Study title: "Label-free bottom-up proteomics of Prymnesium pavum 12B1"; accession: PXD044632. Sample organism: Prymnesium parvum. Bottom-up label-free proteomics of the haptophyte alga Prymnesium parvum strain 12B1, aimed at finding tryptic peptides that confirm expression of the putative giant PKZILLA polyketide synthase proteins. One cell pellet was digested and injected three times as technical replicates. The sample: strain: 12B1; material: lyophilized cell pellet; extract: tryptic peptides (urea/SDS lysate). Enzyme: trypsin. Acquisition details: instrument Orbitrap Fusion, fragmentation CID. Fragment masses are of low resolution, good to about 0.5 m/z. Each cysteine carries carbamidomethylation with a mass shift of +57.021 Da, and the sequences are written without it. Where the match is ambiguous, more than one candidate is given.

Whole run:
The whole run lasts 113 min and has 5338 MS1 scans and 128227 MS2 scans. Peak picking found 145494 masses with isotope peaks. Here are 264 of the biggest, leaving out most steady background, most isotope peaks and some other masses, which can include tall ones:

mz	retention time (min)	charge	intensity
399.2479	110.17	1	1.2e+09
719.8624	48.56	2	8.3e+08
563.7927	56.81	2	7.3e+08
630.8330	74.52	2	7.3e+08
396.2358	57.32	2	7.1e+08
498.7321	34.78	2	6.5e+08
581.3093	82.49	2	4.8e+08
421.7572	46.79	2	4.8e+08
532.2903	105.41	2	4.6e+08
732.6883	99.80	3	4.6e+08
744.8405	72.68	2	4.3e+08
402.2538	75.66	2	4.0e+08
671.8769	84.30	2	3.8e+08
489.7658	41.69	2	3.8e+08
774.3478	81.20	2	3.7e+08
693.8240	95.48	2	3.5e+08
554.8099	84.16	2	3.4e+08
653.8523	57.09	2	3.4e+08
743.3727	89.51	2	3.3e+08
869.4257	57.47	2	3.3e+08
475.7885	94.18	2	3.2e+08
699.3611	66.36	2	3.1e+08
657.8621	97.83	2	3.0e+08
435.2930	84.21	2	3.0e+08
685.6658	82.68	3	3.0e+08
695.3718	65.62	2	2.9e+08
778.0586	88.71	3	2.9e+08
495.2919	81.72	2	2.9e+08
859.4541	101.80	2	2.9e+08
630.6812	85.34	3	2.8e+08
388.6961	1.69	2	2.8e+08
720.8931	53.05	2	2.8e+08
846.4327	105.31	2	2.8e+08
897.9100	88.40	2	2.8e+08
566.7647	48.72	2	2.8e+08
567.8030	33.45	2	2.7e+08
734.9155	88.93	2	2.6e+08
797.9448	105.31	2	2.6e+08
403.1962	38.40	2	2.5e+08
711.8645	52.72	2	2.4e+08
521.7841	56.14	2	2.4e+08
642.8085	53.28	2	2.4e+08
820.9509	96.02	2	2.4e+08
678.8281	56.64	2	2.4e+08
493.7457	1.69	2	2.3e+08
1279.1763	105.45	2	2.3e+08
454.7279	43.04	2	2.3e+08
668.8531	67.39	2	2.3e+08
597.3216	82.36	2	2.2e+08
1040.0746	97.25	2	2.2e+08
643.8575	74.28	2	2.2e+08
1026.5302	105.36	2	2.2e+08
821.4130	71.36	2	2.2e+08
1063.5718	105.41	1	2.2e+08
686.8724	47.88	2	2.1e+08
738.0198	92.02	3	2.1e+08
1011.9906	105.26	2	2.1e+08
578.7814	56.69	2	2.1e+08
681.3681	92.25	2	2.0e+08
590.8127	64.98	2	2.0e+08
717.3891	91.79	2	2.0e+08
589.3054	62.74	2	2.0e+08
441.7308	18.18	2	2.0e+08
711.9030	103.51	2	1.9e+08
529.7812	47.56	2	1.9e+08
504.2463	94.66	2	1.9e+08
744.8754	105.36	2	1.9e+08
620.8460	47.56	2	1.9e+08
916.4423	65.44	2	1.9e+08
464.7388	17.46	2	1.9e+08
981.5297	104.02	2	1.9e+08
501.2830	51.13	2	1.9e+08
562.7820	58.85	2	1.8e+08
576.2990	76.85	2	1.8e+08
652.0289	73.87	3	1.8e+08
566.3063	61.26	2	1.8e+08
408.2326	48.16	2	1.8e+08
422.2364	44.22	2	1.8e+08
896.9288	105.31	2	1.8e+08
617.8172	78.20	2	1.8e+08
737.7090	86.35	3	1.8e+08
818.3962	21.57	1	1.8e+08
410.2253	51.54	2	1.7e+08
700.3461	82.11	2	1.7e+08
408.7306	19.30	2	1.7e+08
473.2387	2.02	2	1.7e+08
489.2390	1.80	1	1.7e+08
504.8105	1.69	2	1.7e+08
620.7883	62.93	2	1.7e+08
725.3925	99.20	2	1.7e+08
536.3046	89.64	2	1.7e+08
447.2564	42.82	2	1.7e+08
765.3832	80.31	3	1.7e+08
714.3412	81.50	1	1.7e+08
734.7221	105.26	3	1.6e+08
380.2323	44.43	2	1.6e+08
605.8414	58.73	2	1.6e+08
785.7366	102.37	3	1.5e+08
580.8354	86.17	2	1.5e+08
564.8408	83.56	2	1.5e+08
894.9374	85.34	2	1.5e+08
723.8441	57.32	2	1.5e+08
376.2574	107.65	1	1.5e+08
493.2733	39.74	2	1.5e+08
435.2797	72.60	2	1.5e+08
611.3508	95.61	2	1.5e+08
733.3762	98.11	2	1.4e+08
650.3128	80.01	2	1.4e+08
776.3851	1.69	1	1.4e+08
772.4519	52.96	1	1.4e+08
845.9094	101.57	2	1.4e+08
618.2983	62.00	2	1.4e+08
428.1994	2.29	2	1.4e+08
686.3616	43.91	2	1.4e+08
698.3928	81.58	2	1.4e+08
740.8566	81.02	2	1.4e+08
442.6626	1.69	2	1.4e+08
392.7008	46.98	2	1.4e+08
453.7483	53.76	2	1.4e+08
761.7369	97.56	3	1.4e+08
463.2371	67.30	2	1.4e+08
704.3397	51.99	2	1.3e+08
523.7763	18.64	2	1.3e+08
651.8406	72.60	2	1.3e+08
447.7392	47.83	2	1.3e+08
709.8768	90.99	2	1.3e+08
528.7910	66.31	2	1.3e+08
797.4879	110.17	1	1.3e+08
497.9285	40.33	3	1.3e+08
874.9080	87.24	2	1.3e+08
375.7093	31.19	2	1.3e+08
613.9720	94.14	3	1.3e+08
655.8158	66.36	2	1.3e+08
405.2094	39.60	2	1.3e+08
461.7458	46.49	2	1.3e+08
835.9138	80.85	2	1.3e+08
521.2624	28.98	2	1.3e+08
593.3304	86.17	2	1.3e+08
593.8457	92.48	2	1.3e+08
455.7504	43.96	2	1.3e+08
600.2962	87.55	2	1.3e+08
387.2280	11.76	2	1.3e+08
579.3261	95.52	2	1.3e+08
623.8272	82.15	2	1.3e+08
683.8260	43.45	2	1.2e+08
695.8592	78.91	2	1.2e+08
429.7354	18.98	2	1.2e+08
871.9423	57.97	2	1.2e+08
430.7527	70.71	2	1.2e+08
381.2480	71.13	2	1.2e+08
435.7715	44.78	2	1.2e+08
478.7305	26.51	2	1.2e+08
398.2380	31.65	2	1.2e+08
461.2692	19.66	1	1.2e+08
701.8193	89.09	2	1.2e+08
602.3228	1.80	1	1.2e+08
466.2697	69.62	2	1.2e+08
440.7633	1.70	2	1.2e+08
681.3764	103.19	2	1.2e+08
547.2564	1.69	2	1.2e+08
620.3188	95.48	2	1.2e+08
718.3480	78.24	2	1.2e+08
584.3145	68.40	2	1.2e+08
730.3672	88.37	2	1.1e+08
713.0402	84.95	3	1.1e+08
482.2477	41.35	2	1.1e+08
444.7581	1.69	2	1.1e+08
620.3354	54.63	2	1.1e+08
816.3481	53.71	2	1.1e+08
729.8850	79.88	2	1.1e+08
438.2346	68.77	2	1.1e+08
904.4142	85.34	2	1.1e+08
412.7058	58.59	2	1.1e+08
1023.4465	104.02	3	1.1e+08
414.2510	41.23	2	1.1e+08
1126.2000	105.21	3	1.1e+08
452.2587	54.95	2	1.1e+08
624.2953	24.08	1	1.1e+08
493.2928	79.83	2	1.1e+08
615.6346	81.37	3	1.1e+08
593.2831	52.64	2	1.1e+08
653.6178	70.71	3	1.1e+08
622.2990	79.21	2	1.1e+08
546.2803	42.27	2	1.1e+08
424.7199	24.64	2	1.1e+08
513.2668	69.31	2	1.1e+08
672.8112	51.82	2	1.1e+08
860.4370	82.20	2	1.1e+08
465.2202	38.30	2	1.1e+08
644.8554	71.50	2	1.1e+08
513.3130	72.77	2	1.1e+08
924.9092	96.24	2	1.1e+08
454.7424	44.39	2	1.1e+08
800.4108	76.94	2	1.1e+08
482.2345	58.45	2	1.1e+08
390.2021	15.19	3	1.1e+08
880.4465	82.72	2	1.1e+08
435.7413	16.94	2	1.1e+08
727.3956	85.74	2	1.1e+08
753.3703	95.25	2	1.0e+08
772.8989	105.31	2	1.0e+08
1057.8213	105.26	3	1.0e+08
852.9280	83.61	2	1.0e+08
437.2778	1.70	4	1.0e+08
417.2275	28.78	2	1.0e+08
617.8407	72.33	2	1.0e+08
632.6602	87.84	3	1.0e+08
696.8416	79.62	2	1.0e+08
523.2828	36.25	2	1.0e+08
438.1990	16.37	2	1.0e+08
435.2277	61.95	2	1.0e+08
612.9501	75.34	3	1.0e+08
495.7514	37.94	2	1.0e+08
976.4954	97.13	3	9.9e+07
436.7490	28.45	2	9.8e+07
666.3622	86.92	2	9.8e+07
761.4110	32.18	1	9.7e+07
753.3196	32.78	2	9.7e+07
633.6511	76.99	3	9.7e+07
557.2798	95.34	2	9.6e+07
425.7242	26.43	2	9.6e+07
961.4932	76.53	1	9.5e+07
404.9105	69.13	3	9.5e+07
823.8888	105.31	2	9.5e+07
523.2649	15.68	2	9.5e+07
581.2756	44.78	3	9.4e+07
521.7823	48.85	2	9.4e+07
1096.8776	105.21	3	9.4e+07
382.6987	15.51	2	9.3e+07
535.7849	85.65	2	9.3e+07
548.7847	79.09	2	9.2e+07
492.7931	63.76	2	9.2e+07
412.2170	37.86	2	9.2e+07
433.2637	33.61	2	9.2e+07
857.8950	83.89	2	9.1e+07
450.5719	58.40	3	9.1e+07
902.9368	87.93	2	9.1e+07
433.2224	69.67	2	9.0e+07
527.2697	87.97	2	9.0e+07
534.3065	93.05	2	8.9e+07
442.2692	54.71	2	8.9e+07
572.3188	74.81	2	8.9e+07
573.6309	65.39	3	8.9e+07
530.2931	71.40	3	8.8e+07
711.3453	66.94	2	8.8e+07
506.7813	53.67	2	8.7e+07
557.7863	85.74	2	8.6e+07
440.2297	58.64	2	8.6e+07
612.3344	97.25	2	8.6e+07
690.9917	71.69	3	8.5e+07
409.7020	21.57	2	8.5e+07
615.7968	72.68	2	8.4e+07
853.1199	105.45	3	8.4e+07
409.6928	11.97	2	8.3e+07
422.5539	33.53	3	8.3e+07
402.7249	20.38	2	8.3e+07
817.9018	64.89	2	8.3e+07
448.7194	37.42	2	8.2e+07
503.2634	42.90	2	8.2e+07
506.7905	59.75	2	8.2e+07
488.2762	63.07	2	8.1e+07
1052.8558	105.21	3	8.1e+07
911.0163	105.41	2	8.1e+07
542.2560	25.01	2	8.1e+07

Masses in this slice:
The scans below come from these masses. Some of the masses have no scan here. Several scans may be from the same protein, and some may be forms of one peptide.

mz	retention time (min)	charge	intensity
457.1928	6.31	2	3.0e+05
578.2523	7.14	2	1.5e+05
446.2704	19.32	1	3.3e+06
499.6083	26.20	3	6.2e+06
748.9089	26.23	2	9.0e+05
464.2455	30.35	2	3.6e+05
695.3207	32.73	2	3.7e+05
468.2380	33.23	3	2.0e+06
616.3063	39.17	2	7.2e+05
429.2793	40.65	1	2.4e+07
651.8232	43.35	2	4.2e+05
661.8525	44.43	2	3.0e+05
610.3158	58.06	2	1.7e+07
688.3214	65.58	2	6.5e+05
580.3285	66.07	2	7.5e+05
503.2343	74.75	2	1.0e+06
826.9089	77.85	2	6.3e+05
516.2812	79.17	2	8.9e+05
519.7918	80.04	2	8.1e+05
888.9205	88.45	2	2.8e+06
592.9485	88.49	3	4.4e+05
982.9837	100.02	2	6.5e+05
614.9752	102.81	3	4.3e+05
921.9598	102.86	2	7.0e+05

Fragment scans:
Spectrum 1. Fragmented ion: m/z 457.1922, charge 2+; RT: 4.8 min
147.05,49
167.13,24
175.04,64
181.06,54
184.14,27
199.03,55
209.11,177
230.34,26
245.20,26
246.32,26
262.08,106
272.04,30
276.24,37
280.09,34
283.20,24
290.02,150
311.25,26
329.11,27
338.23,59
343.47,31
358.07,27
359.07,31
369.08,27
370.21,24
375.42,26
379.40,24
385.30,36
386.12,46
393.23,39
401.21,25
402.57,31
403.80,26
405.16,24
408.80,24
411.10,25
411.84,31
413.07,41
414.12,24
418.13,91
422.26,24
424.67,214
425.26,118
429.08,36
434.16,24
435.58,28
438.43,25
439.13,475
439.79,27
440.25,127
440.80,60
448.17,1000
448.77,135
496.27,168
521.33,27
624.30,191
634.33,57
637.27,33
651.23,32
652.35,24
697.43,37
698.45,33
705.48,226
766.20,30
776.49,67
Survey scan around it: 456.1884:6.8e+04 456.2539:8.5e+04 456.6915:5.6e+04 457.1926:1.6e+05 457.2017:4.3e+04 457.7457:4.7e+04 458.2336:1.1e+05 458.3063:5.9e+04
Ion assignments: none
Shortlist: no confident match

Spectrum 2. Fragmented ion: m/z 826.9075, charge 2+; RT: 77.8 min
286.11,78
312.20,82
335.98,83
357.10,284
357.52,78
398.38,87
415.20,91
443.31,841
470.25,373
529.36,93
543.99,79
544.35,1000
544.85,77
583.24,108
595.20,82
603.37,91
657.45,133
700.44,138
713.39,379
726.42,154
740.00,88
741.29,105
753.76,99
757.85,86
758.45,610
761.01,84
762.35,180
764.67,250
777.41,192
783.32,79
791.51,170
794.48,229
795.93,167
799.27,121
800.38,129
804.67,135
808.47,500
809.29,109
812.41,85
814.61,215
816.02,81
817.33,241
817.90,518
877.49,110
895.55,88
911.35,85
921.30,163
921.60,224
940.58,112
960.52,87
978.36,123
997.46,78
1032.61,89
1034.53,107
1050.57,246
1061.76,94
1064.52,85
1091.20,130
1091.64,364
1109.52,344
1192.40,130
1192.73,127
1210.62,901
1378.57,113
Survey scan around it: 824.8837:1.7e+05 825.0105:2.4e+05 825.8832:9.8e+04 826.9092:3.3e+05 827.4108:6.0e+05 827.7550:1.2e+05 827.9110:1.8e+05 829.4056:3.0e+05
Ion assignments:
m/z 544.35: y6
m/z 657.45: y7 +L
m/z 758.45: y8 +T
m/z 921.60: y9 +Y
m/z 1050.57: y10 +E
m/z 1210.62: y11 +C
m/z 603.37: b5
m/z 895.55: b7 +EY
m/z 1109.52: b9 +TL
m/z 1378.57: b12 +TPA
m/z 1032.61: y10-H2O
m/z 312.20: b3-H2O
m/z 877.49: b7-H2O
m/z 978.36: b8-H2O
m/z 1091.64: b9-H2O
m/z 415.20: a4
m/z 443.31: y5 or b4
m/z 817.90: precursor-H2O(2+)
Shortlist:
1) LSEICEYTLTPAGAK: 0.99
From: Nocturnin (AB1Y20_011917, A0AB34IPP4)

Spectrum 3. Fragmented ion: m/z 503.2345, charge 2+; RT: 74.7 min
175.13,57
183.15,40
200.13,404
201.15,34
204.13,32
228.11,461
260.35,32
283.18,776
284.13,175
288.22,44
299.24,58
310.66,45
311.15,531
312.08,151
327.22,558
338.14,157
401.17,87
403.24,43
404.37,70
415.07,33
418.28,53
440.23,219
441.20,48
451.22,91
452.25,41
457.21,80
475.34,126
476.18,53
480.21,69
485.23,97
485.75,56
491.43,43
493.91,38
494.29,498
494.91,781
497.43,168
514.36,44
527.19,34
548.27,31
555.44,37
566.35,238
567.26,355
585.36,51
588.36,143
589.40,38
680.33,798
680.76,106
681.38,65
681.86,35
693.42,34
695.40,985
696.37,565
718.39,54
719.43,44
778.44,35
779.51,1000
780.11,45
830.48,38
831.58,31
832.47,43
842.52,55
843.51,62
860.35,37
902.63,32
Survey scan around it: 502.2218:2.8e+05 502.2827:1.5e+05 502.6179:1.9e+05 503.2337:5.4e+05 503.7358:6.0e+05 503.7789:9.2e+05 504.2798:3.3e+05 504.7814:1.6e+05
Ion assignments:
m/z 175.13: y1 +R
m/z 338.14: y2 +Y
m/z 451.22: y3 +L
m/z 566.35: y4 +D
m/z 695.40: y5 +E
m/z 842.52: y6 +F
m/z 311.15: b2 +YF
m/z 440.23: b3 +E
m/z 548.27: y4-H2O
m/z 283.18: a2
m/z 527.19: a4
m/z 494.29: precursor-H2O(2+)
m/z 441.20: b3 iso1
m/z 696.37: y5 iso1
Shortlist:
1) YFEDLYR: 0.99
From: Nocturnin (AB1Y20_011917, A0AB34IPP4)

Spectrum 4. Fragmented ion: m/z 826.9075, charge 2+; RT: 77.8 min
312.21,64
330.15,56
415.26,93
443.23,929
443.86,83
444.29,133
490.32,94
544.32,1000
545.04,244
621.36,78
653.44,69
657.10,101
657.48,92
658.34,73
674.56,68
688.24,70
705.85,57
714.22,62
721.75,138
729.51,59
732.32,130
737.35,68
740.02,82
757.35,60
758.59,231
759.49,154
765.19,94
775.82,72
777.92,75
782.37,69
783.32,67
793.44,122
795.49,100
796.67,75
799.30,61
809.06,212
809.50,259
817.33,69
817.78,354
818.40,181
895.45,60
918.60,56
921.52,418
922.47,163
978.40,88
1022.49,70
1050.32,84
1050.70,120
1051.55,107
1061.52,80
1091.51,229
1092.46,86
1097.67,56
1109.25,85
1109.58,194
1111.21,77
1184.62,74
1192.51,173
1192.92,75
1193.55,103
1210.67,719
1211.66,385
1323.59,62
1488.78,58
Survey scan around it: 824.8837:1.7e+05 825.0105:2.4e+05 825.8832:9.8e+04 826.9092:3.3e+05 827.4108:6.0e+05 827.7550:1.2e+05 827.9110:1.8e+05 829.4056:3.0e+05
The same precursor as scan 2 and at about the same time. Shared peaks include scan 2's b7, b9, y6, y7, y8, y9, y10 and y11.
Ion assignments:
m/z 544.32: y6
m/z 657.48: y7 +L
m/z 758.59: y8 +T
m/z 921.52: y9 +Y
m/z 1050.70: y10 +E
m/z 1210.67: y11 +C
m/z 1323.59: y12 +I
m/z 330.15: b3 +LSE
m/z 732.32: b6 +ICE
m/z 895.45: b7 +Y
m/z 1109.58: b9 +TL
m/z 653.44: y12-H2O(2+)
m/z 312.21: b3-H2O
m/z 714.22: b6-H2O
m/z 978.40: b8-H2O
m/z 1091.51: b9-H2O
m/z 1488.78: b14-H2O
m/z 415.26: a4
m/z 443.23: y5 or b4
m/z 1192.51: b10-H2O or y11-H2O
m/z 817.78: precursor-H2O(2+)
m/z 922.47: y9 iso1
m/z 1092.46: b9-H2O iso1
m/z 1211.66: y11 iso1
Shortlist:
1) LSEICEYTLTPAGAK: 0.99
From: Nocturnin (AB1Y20_011917, A0AB34IPP4)

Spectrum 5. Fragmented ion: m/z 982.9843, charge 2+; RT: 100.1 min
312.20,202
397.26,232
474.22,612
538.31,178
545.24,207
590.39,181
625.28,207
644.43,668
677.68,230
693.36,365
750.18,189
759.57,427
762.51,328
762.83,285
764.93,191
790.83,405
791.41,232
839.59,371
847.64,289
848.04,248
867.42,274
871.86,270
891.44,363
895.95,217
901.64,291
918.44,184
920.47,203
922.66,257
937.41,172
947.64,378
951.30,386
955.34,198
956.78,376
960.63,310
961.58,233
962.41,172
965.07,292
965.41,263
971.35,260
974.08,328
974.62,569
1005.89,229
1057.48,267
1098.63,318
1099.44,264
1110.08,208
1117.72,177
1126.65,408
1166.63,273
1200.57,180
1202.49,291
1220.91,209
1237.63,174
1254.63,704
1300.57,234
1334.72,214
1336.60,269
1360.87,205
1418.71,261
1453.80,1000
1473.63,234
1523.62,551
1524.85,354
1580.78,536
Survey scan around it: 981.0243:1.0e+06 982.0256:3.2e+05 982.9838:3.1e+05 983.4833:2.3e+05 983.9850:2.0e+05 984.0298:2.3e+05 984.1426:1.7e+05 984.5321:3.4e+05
Ion assignments:
m/z 474.22: y4
m/z 644.43: y6 +AV
m/z 759.57: y7 +D
m/z 922.66: y8 +Y
m/z 1126.65: y10 +FG
m/z 1254.63: y11 +Q
m/z 1523.62: y14 +PGD
m/z 762.51: y14(2+)
m/z 1580.78: y15 +G
m/z 790.83: y15(2+)
m/z 847.64: y16(2+) +L
m/z 839.59: b9
m/z 1237.63: y11-NH3
m/z 693.36: b8-H2O
m/z 1473.63: b15-H2O
m/z 974.08: precursor-H2O(2+)
Shortlist:
1) LGTLGPGDQFGYDAVLGER: 0.99
From: cGMP-dependent protein kinase (AB1Y20_001078, A0AB34KAE6)

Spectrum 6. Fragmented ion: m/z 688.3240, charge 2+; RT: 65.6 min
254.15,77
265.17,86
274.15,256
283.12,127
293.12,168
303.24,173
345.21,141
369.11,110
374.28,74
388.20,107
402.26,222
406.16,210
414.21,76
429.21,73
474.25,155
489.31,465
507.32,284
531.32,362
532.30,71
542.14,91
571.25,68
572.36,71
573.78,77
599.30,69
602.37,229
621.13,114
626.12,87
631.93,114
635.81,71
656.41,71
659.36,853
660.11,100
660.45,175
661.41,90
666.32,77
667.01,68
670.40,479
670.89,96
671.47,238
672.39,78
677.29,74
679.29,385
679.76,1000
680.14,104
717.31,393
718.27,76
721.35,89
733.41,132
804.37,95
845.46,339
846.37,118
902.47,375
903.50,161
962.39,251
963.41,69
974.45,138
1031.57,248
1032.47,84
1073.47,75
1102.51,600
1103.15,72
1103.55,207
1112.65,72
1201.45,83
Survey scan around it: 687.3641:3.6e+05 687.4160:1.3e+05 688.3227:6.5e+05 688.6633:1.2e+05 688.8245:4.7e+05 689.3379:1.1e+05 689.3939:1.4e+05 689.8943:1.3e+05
Ion assignments:
m/z 303.24: y2 +QR
m/z 402.26: y3 +V
m/z 531.32: y4 +E
m/z 602.37: y5 +A
m/z 659.36: y6 +G
m/z 845.46: y7 +W
m/z 902.47: y8 +G
m/z 1031.57: y9 +E
m/z 1102.51: y10 +A
m/z 631.93: y11(2+) +C
m/z 274.15: b2 +LC
m/z 345.21: b3 +A
m/z 474.25: b4 +E
m/z 717.31: b6 +GW
m/z 974.45: b9 +GAE
m/z 1073.47: b10 +V
m/z 1201.45: b11 +Q
m/z 414.21: y7-H2O(2+)
m/z 507.32: y9-H2O(2+)
m/z 679.76: precursor-H2O(2+)
m/z 532.30: y4 iso1
m/z 718.27: b6 iso1
m/z 846.37: y7 iso1
m/z 903.50: y8 iso1
m/z 1032.47: y9 iso1
Shortlist:
1) LCAEGWGAEVQR: 0.99
From: SRCR domain-containing protein (AB1Y20_018474, A0AB34JRQ2)

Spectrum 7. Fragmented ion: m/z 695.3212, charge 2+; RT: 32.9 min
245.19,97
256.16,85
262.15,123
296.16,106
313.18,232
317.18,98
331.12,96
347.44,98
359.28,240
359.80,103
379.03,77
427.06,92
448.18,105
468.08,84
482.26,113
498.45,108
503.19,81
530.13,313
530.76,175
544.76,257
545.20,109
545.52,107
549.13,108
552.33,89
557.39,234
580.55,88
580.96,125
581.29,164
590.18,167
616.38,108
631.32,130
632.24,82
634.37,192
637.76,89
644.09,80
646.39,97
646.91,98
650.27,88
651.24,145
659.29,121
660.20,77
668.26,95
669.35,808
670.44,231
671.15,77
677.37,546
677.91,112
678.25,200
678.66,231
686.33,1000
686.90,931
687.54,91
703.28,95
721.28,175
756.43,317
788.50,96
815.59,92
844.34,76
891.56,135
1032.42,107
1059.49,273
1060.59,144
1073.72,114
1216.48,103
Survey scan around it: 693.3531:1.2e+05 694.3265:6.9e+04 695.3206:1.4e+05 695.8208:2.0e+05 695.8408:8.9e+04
Ion assignments:
m/z 347.44: y3 +ATR
m/z 669.35: y6 +PPQ
m/z 756.43: y7 +S
m/z 379.03: y7(2+)
m/z 317.18: b4
m/z 448.18: b5 +M
m/z 634.37: b7 +DA
m/z 721.28: b8 +S
m/z 545.20: b6-H2O
m/z 616.38: b7-H2O
m/z 703.28: b8-H2O
m/z 686.33: precursor-H2O(2+)
m/z 670.44: y6 iso1
Shortlist:
1) SSAAMDASPPQATR: 0.90
From: Nocturnin (AB1Y20_011917, A0AB34IPP4)

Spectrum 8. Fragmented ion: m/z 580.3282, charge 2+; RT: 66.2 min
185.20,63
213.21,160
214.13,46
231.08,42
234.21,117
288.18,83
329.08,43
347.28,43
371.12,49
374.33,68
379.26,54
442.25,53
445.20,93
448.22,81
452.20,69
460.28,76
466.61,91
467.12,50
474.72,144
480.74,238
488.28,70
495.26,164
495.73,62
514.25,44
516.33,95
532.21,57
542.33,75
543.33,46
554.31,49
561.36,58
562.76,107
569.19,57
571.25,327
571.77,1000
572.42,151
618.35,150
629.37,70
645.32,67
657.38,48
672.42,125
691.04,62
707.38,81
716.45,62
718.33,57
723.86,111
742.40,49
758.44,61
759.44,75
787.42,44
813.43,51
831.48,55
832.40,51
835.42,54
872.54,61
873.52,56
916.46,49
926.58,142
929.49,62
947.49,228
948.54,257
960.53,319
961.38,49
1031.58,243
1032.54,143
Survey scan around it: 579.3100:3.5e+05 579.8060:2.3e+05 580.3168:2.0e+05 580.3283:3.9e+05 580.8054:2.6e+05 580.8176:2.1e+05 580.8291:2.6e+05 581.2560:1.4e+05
Ion assignments:
m/z 234.21: y2 +SK
m/z 347.28: y3 +L
m/z 460.28: y4 +L
m/z 718.33: y6 +EE
m/z 831.48: y7 +L
m/z 960.53: y8 +E
m/z 480.74: y8(2+)
m/z 1031.58: y9 +A
m/z 516.33: y9(2+)
m/z 442.25: b4
m/z 813.43: b7 +EEL
m/z 926.58: b8 +L
m/z 554.31: b5-NH3
m/z 672.42: a6
m/z 571.77: precursor-H2O(2+)
m/z 961.38: y8 iso1
m/z 1032.54: y9 iso1
Shortlist:
1) KAELEELLSK: 0.99
From: TauD/TfdA-like domain-containing protein (AB1Y20_019247, A0AB34JVA2)

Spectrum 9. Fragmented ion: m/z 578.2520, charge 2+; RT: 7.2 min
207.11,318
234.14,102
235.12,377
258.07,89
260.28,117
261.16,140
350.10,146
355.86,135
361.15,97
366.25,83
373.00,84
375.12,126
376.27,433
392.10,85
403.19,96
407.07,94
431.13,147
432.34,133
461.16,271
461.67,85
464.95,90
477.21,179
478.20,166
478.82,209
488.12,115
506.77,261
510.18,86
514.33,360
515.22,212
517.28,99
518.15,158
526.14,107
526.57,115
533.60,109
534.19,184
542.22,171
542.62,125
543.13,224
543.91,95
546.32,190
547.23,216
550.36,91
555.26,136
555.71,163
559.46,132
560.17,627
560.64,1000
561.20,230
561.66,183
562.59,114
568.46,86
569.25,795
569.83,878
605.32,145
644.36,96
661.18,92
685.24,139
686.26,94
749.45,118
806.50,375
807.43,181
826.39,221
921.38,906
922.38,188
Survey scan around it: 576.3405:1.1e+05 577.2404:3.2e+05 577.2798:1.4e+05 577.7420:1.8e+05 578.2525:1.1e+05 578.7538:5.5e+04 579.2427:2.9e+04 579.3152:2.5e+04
Ion assignments:
m/z 376.27: y3 +NSR
m/z 477.21: y4 +T
m/z 605.32: y5 +Q
m/z 749.45: y7 +GS
m/z 806.50: y8 +G
m/z 921.38: y9 +D
m/z 235.12: b2 +AY
m/z 350.10: b3 +D
m/z 407.07: b4 +G
m/z 207.11: a2
m/z 569.25: precursor-H2O(2+)
m/z 807.43: y8 iso1
m/z 922.38: y9 iso1
Shortlist:
1) AYDGGSQTNSR: 0.99
From: TauD/TfdA-like domain-containing protein (AB1Y20_000568, A0AB34K5R7)

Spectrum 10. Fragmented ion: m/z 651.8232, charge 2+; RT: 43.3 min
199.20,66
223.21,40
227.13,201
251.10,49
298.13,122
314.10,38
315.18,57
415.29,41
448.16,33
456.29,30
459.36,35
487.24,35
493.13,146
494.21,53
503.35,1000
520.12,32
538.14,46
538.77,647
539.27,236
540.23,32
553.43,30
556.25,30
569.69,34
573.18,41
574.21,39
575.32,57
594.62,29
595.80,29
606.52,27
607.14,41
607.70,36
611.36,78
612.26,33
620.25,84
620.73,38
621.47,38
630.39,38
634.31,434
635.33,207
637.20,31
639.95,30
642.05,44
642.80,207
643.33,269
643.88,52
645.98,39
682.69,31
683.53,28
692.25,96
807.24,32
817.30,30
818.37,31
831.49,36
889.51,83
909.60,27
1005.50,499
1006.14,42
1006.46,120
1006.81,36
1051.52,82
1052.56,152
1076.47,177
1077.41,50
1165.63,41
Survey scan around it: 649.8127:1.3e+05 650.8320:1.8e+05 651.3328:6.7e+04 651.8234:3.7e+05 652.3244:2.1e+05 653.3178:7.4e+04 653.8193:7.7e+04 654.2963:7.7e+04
Ion assignments:
m/z 493.13: y4
m/z 692.25: y6 +AQ
m/z 807.24: y7 +D
m/z 1005.50: y9 +PT
m/z 503.35: y9(2+)
m/z 1076.47: y10 +A
m/z 538.77: y10(2+)
m/z 227.13: b2 +LL
m/z 298.13: b3 +A
m/z 611.36: b6 +PTD
m/z 199.20: a2
m/z 642.80: precursor-H2O(2+)
m/z 494.21: y4 iso1
m/z 612.26: b6 iso1
m/z 1077.41: y10 iso1
Shortlist:
1) LLAPTDAQSCRA: 0.99
From: SRCR domain-containing protein (AB1Y20_018474, A0AB34JRQ2)

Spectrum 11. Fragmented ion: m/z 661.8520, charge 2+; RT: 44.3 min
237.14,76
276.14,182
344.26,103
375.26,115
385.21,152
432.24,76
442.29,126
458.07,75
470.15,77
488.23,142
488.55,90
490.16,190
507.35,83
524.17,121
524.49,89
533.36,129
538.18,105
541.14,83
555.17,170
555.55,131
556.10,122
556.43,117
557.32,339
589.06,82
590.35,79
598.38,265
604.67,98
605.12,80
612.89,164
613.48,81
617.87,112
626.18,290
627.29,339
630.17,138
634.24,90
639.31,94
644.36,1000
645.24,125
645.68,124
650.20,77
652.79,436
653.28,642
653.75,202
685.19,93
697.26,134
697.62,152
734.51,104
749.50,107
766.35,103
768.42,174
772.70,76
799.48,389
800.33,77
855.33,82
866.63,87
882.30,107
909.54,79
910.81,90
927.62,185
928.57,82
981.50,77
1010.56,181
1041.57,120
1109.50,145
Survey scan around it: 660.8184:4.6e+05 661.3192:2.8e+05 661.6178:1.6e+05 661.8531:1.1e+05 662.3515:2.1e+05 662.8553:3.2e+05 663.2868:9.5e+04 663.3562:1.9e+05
Ion assignments:
m/z 276.14: y2 +EK
m/z 557.32: y5 +PAL
m/z 799.48: y7 +NQ
m/z 927.62: y8 +Q
m/z 524.17: b5
m/z 766.35: b7 +NQ
m/z 442.29: y4-H2O
m/z 909.54: y8-H2O
m/z 507.35: b5-NH3
m/z 653.28: precursor-H2O(2+)
m/z 800.33: y7 iso1
m/z 928.57: y8 iso1
Shortlist:
1) APNLQNQPALEK: 0.99
From: DNA-directed DNA polymerase family A palm domain-containing protein (AB1Y20_006934, A0AB34IZF4)

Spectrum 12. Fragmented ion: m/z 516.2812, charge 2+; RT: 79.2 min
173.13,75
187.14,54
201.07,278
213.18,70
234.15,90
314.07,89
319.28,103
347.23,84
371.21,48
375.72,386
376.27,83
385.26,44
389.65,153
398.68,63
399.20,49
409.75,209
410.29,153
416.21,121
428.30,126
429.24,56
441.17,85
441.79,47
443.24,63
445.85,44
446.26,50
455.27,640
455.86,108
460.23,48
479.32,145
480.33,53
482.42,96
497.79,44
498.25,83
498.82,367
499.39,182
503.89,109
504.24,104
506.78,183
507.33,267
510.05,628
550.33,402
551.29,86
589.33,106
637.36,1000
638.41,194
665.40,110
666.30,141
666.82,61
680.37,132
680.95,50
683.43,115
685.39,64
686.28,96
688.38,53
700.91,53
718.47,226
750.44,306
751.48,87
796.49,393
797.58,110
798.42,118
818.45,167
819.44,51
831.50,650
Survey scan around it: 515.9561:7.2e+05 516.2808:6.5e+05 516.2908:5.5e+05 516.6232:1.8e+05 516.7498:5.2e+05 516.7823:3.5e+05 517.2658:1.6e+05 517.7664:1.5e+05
Against scan 8, the neutral mass is about 128.09 Da lighter. The peaks in common include that scan's y2, y3, y4, y6 and y7. Shifted by that mass, divided by the ion's charge: scan 8's b4 to 314.07 (b3 here), b7 to 685.39 (b6 here), b8 to 798.42 (b7 here), y8(2+) to 416.21 (y7(2+) here).
Ion assignments:
m/z 234.15: y2 +SK
m/z 347.23: y3 +L
m/z 460.23: y4 +L
m/z 589.33: y5 +E
m/z 718.47: y6 +E
m/z 831.50: y7 +L
m/z 416.21: y7(2+)
m/z 201.07: b2 +AE
m/z 314.07: b3 +L
m/z 685.39: b6 +EEL
m/z 798.42: b7 +L
m/z 173.13: a2
m/z 507.33: precursor-H2O(2+)
Shortlist:
1) AELEELLSK: 0.95
From: TauD/TfdA-like domain-containing protein (AB1Y20_019247, A0AB34JVA2)

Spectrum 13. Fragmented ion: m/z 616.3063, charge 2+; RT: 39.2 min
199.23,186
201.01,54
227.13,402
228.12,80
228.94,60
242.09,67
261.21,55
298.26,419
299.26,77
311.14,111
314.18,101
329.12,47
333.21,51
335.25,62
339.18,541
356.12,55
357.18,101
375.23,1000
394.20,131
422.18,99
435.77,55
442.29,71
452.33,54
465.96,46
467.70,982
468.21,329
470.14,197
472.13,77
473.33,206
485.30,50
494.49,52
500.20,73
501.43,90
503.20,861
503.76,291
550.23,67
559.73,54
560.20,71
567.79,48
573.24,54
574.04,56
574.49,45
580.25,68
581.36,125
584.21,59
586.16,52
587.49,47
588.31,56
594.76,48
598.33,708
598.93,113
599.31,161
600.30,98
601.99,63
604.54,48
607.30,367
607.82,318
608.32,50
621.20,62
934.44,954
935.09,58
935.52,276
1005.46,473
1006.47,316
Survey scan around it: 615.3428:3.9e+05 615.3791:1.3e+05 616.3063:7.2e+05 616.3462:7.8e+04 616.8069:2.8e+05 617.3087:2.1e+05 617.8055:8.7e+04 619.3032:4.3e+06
Relative to scan 10, the neutral mass is about 71.03 Da lighter. The peaks in common include scan 10's b2 and b3. Moved by the same mass, divided by the ion's charge: scan 10's y4 to 422.18 (y3 here), y6 to 621.20 (y5 here), y9 to 934.44 (y8 here), y9(2+) to 467.70 (y8(2+) here), y10 to 1005.46 (y9 here).
Ion assignments:
m/z 335.25: y2 +CR
m/z 422.18: y3 +S
m/z 550.23: y4 +Q
m/z 621.20: y5 +A
m/z 311.14: y5(2+)
m/z 934.44: y8 +PTD
m/z 467.70: y8(2+)
m/z 1005.46: y9 +A
m/z 503.20: y9(2+)
m/z 227.13: b2 +LL
m/z 298.26: b3 +A
m/z 199.23: a2
m/z 607.30: precursor-H2O(2+)
m/z 1006.47: y9 iso1
Shortlist:
1) LLAPTDAQSCR: 0.99
From: SRCR domain-containing protein (AB1Y20_018474, A0AB34JRQ2)

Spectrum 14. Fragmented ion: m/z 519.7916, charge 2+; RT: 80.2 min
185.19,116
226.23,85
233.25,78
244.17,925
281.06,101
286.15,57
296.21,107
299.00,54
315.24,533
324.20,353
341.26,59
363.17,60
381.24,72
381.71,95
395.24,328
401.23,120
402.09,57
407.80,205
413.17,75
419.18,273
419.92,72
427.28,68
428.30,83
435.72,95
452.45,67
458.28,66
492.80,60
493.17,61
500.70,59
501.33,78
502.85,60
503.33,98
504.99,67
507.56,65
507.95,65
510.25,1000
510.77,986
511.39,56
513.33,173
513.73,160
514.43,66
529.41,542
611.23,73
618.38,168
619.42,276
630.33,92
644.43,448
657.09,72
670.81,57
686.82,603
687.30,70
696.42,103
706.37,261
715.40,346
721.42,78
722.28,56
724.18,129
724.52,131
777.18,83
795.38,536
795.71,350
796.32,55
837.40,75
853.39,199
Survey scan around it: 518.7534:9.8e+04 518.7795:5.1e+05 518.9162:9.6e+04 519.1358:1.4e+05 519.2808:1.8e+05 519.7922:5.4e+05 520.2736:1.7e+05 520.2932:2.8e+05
Ion assignments:
m/z 244.17: y2 +PK
m/z 315.24: y3 +A
m/z 428.30: y4 +I
m/z 529.41: y5 +T
m/z 644.43: y6 +D
m/z 715.40: y7 +A
m/z 407.80: y8(2+) +V
m/z 324.20: b3 +[-17.0265]-QLV
m/z 395.24: b4 +A
m/z 510.25: b5 +D
m/z 611.23: b6 +T
m/z 724.52: b7 +I
m/z 795.38: b8 +A
m/z 226.23: y2-H2O
m/z 493.17: b5-NH3
m/z 706.37: b7-H2O
m/z 296.21: a3
m/z 696.42: a7
m/z 510.77: precursor-H2O(2+)
Shortlist:
1) [-17.0265]-QLVADTIAPK: 0.99
From: TauD/TfdA-like domain-containing protein (AB1Y20_019247, A0AB34JVA2)

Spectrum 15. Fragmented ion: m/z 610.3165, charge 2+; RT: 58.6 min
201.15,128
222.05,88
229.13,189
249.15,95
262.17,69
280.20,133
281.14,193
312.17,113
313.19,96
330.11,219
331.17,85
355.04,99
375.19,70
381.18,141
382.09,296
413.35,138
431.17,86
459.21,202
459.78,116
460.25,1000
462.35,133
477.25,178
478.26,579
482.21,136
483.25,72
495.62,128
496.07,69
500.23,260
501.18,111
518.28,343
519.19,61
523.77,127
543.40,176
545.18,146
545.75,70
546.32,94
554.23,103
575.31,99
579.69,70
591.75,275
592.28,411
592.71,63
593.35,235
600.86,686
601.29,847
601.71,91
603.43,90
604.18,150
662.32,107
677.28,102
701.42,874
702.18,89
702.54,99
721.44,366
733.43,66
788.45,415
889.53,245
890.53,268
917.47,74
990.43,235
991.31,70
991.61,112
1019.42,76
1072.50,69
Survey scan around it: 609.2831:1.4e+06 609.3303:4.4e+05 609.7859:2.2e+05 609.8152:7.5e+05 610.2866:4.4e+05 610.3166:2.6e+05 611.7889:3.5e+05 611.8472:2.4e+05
Ion assignments:
m/z 262.17: y2 +SR
m/z 375.19: y3 +L
m/z 462.35: y4 +S
m/z 701.42: y7 +PAA
m/z 788.45: y8 +S
m/z 889.53: y9 +T
m/z 990.43: y10 +T
m/z 496.07: y10(2+)
m/z 229.13: b2 +DL
m/z 330.11: b3 +T
m/z 431.17: b4 +T
m/z 518.28: b5 +S
m/z 312.17: b3-H2O
m/z 500.23: b5-H2O
m/z 201.15: a2
m/z 601.29: precursor-H2O(2+)
m/z 501.18: b5-H2O iso1
m/z 519.19: b5 iso1
m/z 991.31: y10 iso1
Shortlist:
1) DLTTSPAASLSR selected as M+1: 0.99
From: Beta-hexosaminidase (AB1Y20_007390, A0AB34IVA8)

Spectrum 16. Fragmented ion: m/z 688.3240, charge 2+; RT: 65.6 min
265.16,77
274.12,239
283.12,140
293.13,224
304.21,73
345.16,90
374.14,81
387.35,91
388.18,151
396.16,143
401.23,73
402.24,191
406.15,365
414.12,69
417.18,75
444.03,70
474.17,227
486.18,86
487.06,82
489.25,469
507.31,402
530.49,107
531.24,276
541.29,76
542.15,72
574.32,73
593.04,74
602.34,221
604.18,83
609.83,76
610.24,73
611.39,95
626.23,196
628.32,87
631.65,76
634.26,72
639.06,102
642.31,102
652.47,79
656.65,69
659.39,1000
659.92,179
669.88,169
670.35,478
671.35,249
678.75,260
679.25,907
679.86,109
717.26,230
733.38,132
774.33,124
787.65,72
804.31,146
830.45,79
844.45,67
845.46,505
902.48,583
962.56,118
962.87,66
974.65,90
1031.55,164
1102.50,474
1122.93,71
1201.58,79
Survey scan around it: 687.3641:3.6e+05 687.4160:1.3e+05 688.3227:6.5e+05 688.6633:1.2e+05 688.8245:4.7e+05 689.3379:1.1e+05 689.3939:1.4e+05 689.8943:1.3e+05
Same precursor as scan 6 and at about the same time. Shared peaks include scan 6's b11, y3, y5, y6, y7, y8, y9 and y10.
Ion assignments:
m/z 402.24: y3 +VQR
m/z 602.34: y5 +AE
m/z 659.39: y6 +G
m/z 845.46: y7 +W
m/z 902.48: y8 +G
m/z 1031.55: y9 +E
m/z 1102.50: y10 +A
m/z 274.12: b2 +LC
m/z 345.16: b3 +A
m/z 474.17: b4 +E
m/z 717.26: b6 +GW
m/z 774.33: b7 +G
m/z 1201.58: b11
m/z 642.31: y6-NH3
m/z 507.31: y9-H2O(2+)
m/z 531.24: b5 or y4
m/z 679.25: precursor-H2O(2+)
Shortlist:
1) LCAEGWGAEVQR: 0.99
From: SRCR domain-containing protein (AB1Y20_018474, A0AB34JRQ2)

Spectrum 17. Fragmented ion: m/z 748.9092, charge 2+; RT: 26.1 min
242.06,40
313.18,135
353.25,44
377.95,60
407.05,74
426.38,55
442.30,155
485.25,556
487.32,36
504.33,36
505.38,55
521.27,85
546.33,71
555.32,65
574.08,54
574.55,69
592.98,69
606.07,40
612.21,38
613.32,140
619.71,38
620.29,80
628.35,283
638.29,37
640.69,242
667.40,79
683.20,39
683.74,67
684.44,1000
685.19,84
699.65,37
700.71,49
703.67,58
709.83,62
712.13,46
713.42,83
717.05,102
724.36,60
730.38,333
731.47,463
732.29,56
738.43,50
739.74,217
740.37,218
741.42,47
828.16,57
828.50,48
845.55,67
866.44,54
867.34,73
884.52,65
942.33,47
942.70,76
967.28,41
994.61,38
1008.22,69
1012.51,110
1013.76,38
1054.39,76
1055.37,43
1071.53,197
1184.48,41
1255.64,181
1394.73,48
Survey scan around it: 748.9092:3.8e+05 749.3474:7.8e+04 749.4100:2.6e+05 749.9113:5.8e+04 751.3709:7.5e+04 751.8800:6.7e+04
Ion assignments:
m/z 485.25: y4
m/z 613.32: y5 +K
m/z 828.50: y7 +SQ
m/z 1071.53: y9 +EN
m/z 592.98: y10(2+) +I
m/z 1255.64: y11 +A
m/z 628.35: y11(2+)
m/z 242.06: b2 +LQ
m/z 313.18: b3 +A
m/z 426.38: b4 +I
m/z 555.32: b5 +E
m/z 884.52: b8 +NSQ
m/z 1012.51: b9 +K
m/z 724.36: y6-NH3
m/z 738.43: b7-H2O
m/z 866.44: b8-H2O
m/z 867.34: b8-NH3
m/z 994.61: b9-H2O
m/z 739.74: precursor-H2O(2+)
Shortlist:
1) LQAIENSQKPVNR: 0.99
From: TauD/TfdA-like domain-containing protein (AB1Y20_019247, A0AB34JVA2)

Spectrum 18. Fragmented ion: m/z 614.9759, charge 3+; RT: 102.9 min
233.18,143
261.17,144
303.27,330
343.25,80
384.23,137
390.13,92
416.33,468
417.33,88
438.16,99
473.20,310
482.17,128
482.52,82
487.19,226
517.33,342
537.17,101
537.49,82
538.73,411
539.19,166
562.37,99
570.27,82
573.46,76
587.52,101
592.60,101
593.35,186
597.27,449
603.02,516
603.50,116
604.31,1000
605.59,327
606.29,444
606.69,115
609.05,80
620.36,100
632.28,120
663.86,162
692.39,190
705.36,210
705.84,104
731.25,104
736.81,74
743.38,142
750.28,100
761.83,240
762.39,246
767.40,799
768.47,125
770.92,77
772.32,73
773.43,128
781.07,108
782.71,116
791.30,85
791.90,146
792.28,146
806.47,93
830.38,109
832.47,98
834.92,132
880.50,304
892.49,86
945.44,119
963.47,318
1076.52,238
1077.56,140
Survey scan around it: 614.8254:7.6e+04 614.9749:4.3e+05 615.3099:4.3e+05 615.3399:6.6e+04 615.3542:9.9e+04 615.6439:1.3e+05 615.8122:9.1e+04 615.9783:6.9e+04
Ion assignments:
m/z 303.27: y2 +QR
m/z 416.33: y3 +L
m/z 517.33: y4 +T
m/z 604.31: y5 +S
m/z 767.40: y6 +Y
m/z 384.23: y6(2+)
m/z 880.50: y7 +L
m/z 791.90: y15(2+)
m/z 261.17: b2 +FL
m/z 390.13: b3 +E
m/z 791.30: b8
m/z 892.49: b9 +T
m/z 963.47: b10 +A
m/z 482.17: b10(2+)
m/z 1076.52: b11 +L
m/z 538.73: b11(2+)
m/z 620.36: b12(2+) +Y
m/z 663.86: b13(2+) +S
m/z 770.92: b15(2+) +TL
m/z 834.92: b16(2+) +Q
m/z 945.44: b10-H2O
m/z 473.20: b10-H2O(2+)
m/z 705.36: b14-H2O(2+)
m/z 233.18: a2
m/z 562.37: y10(2+) or b5
m/z 609.05: precursor-H2O(3+)
m/z 417.33: y3 iso1
m/z 768.47: y6 iso1
m/z 1077.56: b11 iso1
Shortlist:
1) FLEGDSAATALYSTLQR: 0.99
From: SRCR domain-containing protein (AB1Y20_018474, A0AB34JRQ2)

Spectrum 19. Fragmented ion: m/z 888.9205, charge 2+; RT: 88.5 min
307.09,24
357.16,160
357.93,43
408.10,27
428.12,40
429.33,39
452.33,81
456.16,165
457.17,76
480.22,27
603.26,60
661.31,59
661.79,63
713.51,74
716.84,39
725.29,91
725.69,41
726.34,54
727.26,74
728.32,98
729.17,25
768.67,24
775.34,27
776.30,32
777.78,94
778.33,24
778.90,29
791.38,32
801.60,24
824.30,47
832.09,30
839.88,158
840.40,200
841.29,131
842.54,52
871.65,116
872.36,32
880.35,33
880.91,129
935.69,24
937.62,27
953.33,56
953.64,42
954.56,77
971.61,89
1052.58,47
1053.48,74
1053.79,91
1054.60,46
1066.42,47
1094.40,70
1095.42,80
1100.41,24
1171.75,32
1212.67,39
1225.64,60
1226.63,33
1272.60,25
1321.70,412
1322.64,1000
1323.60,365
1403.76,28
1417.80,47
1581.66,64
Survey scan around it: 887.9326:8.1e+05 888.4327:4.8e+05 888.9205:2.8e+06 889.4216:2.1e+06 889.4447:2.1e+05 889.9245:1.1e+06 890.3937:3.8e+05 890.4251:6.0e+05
Ion assignments:
m/z 452.33: y3 +NYR
m/z 727.26: y5 +CD
m/z 840.40: y6 +L
m/z 1052.58: y8 +VL
m/z 1321.70: y11 +PGD
m/z 661.31: y11(2+)
m/z 839.88: y14(2+) +PMQ
m/z 456.16: b4
m/z 725.29: b7 +PGD
m/z 824.30: b8 +V
m/z 428.12: a4
m/z 880.91: precursor-NH3(2+)
m/z 841.29: y6 iso1
Shortlist:
1) VPMQPGDVLLCDNYR: 0.99
From: TauD/TfdA-like domain-containing protein (AB1Y20_019247, A0AB34JVA2)

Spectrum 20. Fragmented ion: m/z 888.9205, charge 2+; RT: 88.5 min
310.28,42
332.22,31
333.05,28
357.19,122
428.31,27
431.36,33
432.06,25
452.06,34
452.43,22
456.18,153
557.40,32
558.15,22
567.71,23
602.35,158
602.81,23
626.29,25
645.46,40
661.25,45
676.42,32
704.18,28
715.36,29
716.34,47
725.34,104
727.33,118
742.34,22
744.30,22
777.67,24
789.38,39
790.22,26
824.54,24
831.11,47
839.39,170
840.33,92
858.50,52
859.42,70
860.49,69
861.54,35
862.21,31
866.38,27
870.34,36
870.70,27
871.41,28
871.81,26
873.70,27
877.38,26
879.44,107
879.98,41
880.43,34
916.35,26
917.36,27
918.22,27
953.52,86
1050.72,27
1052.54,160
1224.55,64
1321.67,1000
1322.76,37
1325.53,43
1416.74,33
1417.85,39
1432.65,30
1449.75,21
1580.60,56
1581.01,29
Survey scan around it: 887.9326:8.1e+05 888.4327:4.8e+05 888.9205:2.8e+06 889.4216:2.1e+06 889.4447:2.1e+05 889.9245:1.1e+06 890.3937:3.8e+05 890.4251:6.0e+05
Same precursor as scan 19 and at about the same time. Recurring here: that scan's b4, b7, b8, y5, y6, y8, y11 and y14(2+).
Ion assignments:
m/z 727.33: y5
m/z 840.33: y6 +L
m/z 953.52: y7 +L
m/z 1052.54: y8 +V
m/z 1224.55: y10 +GD
m/z 1321.67: y11 +P
m/z 1449.75: y12 +Q
m/z 839.39: y14(2+) +PM
m/z 456.18: b4
m/z 725.34: b7 +PGD
m/z 824.54: b8 +V
m/z 1325.53: b12
m/z 1432.65: y12-NH3
m/z 310.28: b3-H2O
m/z 428.31: a4
m/z 879.44: precursor-H2O(2+)
m/z 1322.76: y11 iso1
Shortlist:
1) VPMQPGDVLLCDNYR: 0.99
From: TauD/TfdA-like domain-containing protein (AB1Y20_019247, A0AB34JVA2)

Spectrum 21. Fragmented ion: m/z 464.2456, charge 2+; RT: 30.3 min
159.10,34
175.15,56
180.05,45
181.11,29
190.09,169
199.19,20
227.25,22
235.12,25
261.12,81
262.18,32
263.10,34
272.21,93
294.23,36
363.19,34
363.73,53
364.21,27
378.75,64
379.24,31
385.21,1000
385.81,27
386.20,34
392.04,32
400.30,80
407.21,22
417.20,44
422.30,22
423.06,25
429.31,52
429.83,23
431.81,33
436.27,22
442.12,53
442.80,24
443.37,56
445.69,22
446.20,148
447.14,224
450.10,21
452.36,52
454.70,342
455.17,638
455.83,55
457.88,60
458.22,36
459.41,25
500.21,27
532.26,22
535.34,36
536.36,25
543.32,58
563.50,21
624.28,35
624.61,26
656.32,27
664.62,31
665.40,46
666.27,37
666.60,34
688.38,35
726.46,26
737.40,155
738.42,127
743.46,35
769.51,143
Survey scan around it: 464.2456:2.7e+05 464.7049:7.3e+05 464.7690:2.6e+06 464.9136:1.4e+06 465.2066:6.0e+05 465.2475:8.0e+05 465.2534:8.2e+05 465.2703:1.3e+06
Ion assignments:
m/z 175.15: y1 +R
m/z 272.21: y2 +P
m/z 769.51: y7
m/z 159.10: b2 +GT
m/z 656.32: b7
m/z 385.21: b4 or y3
m/z 455.17: precursor-H2O(2+)
Shortlist:
1) GTPEGTLPR: 0.95
From: SRCR domain-containing protein (AB1Y20_018474, A0AB34JRQ2)

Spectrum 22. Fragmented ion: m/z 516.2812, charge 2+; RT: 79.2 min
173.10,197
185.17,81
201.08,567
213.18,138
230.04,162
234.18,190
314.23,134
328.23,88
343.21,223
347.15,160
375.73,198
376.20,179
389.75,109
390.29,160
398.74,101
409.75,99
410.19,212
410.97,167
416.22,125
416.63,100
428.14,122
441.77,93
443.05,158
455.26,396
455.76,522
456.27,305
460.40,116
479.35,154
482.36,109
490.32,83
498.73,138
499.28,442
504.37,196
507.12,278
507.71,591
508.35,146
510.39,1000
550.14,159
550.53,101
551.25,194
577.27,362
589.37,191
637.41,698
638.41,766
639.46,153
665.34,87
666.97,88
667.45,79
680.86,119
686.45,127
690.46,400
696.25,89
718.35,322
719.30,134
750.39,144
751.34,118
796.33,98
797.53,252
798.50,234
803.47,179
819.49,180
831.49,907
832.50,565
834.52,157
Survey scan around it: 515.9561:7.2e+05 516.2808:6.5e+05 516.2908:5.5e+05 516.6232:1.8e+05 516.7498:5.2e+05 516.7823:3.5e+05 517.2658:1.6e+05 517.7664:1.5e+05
Same precursor as scan 12 and at about the same time. Shared peaks include that scan's b3, y2, y3, y4, y5, y6, y7 and y7(2+).
Ion assignments:
m/z 234.18: y2 +SK
m/z 347.15: y3 +L
m/z 460.40: y4 +L
m/z 589.37: y5 +E
m/z 718.35: y6 +E
m/z 831.49: y7 +L
m/z 416.22: y7(2+)
m/z 201.08: b2 +AE
m/z 314.23: b3 +L
m/z 667.45: b6-H2O
m/z 173.10: a2
m/z 719.30: y6 iso1
m/z 832.50: y7 iso1
Shortlist:
1) AELEELLSK: 0.90
From: TauD/TfdA-like domain-containing protein (AB1Y20_019247, A0AB34JVA2)

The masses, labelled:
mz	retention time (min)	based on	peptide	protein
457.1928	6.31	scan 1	unknown	-
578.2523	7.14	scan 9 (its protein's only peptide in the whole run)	AYDGGSQTNSR	TauD/TfdA-like domain-containing protein (A0AB34K5R7) (rests on one peptide)
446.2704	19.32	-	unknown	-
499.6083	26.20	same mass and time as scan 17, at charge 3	LQAIENSQKPVNR	TauD/TfdA-like domain-containing protein (A0AB34JVA2)
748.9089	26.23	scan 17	LQAIENSQKPVNR	TauD/TfdA-like domain-containing protein (A0AB34JVA2)
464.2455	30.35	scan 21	GTPEGTLPR	SRCR domain-containing protein (A0AB34JRQ2)
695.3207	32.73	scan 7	SSAAMDASPPQATR	Nocturnin (A0AB34IPP4)
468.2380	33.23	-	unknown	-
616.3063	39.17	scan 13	LLAPTDAQSCR	SRCR domain-containing protein (A0AB34JRQ2)
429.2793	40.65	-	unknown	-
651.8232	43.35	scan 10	LLAPTDAQSCRA	SRCR domain-containing protein (A0AB34JRQ2)
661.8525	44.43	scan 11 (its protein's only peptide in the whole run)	APNLQNQPALEK	DNA-directed DNA polymerase family A palm domain-containing protein (A0AB34IZF4) (rests on one peptide)
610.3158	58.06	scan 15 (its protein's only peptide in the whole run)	DLTTSPAASLSR selected as M+1	Beta-hexosaminidase (A0AB34IVA8) (rests on one peptide)
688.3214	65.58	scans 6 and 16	LCAEGWGAEVQR	SRCR domain-containing protein (A0AB34JRQ2)
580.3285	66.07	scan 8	KAELEELLSK	TauD/TfdA-like domain-containing protein (A0AB34JVA2)
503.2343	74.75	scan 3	YFEDLYR	Nocturnin (A0AB34IPP4)
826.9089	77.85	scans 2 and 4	LSEICEYTLTPAGAK	Nocturnin (A0AB34IPP4)
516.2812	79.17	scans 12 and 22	AELEELLSK	TauD/TfdA-like domain-containing protein (A0AB34JVA2)
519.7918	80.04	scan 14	[-17.0265]-QLVADTIAPK	TauD/TfdA-like domain-containing protein (A0AB34JVA2)
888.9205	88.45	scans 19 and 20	VPMQPGDVLLCDNYR	TauD/TfdA-like domain-containing protein (A0AB34JVA2)
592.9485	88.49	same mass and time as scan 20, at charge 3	VPMQPGDVLLCDNYR	TauD/TfdA-like domain-containing protein (A0AB34JVA2)
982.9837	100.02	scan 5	LGTLGPGDQFGYDAVLGER	cGMP-dependent protein kinase (A0AB34KAE6)
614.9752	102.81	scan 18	FLEGDSAATALYSTLQR	SRCR domain-containing protein (A0AB34JRQ2)
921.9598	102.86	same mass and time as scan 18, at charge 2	FLEGDSAATALYSTLQR	SRCR domain-containing protein (A0AB34JRQ2)

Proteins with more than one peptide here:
- Scans 2, 3, 4 and 7: 3 peptides of Nocturnin (AB1Y20_011917, A0AB34IPP4). These scans cover residues 276-289, 463-469 and 559-573 of its 745 residues.
- Scans 6, 10, 13, 16, 18 and 21: 5 peptides of SRCR domain-containing protein (AB1Y20_018474, A0AB34JRQ2). These scans cover residues 212-223, 327-343, 522-530 and 566-577 of its 577 residues.
- Scans 8, 12, 14, 17, 19, 20 and 22: 5 peptides of TauD/TfdA-like domain-containing protein (AB1Y20_019247, A0AB34JVA2). These scans cover residues 113-122, 269-278, 296-308 and 371-385 of its 431 residues.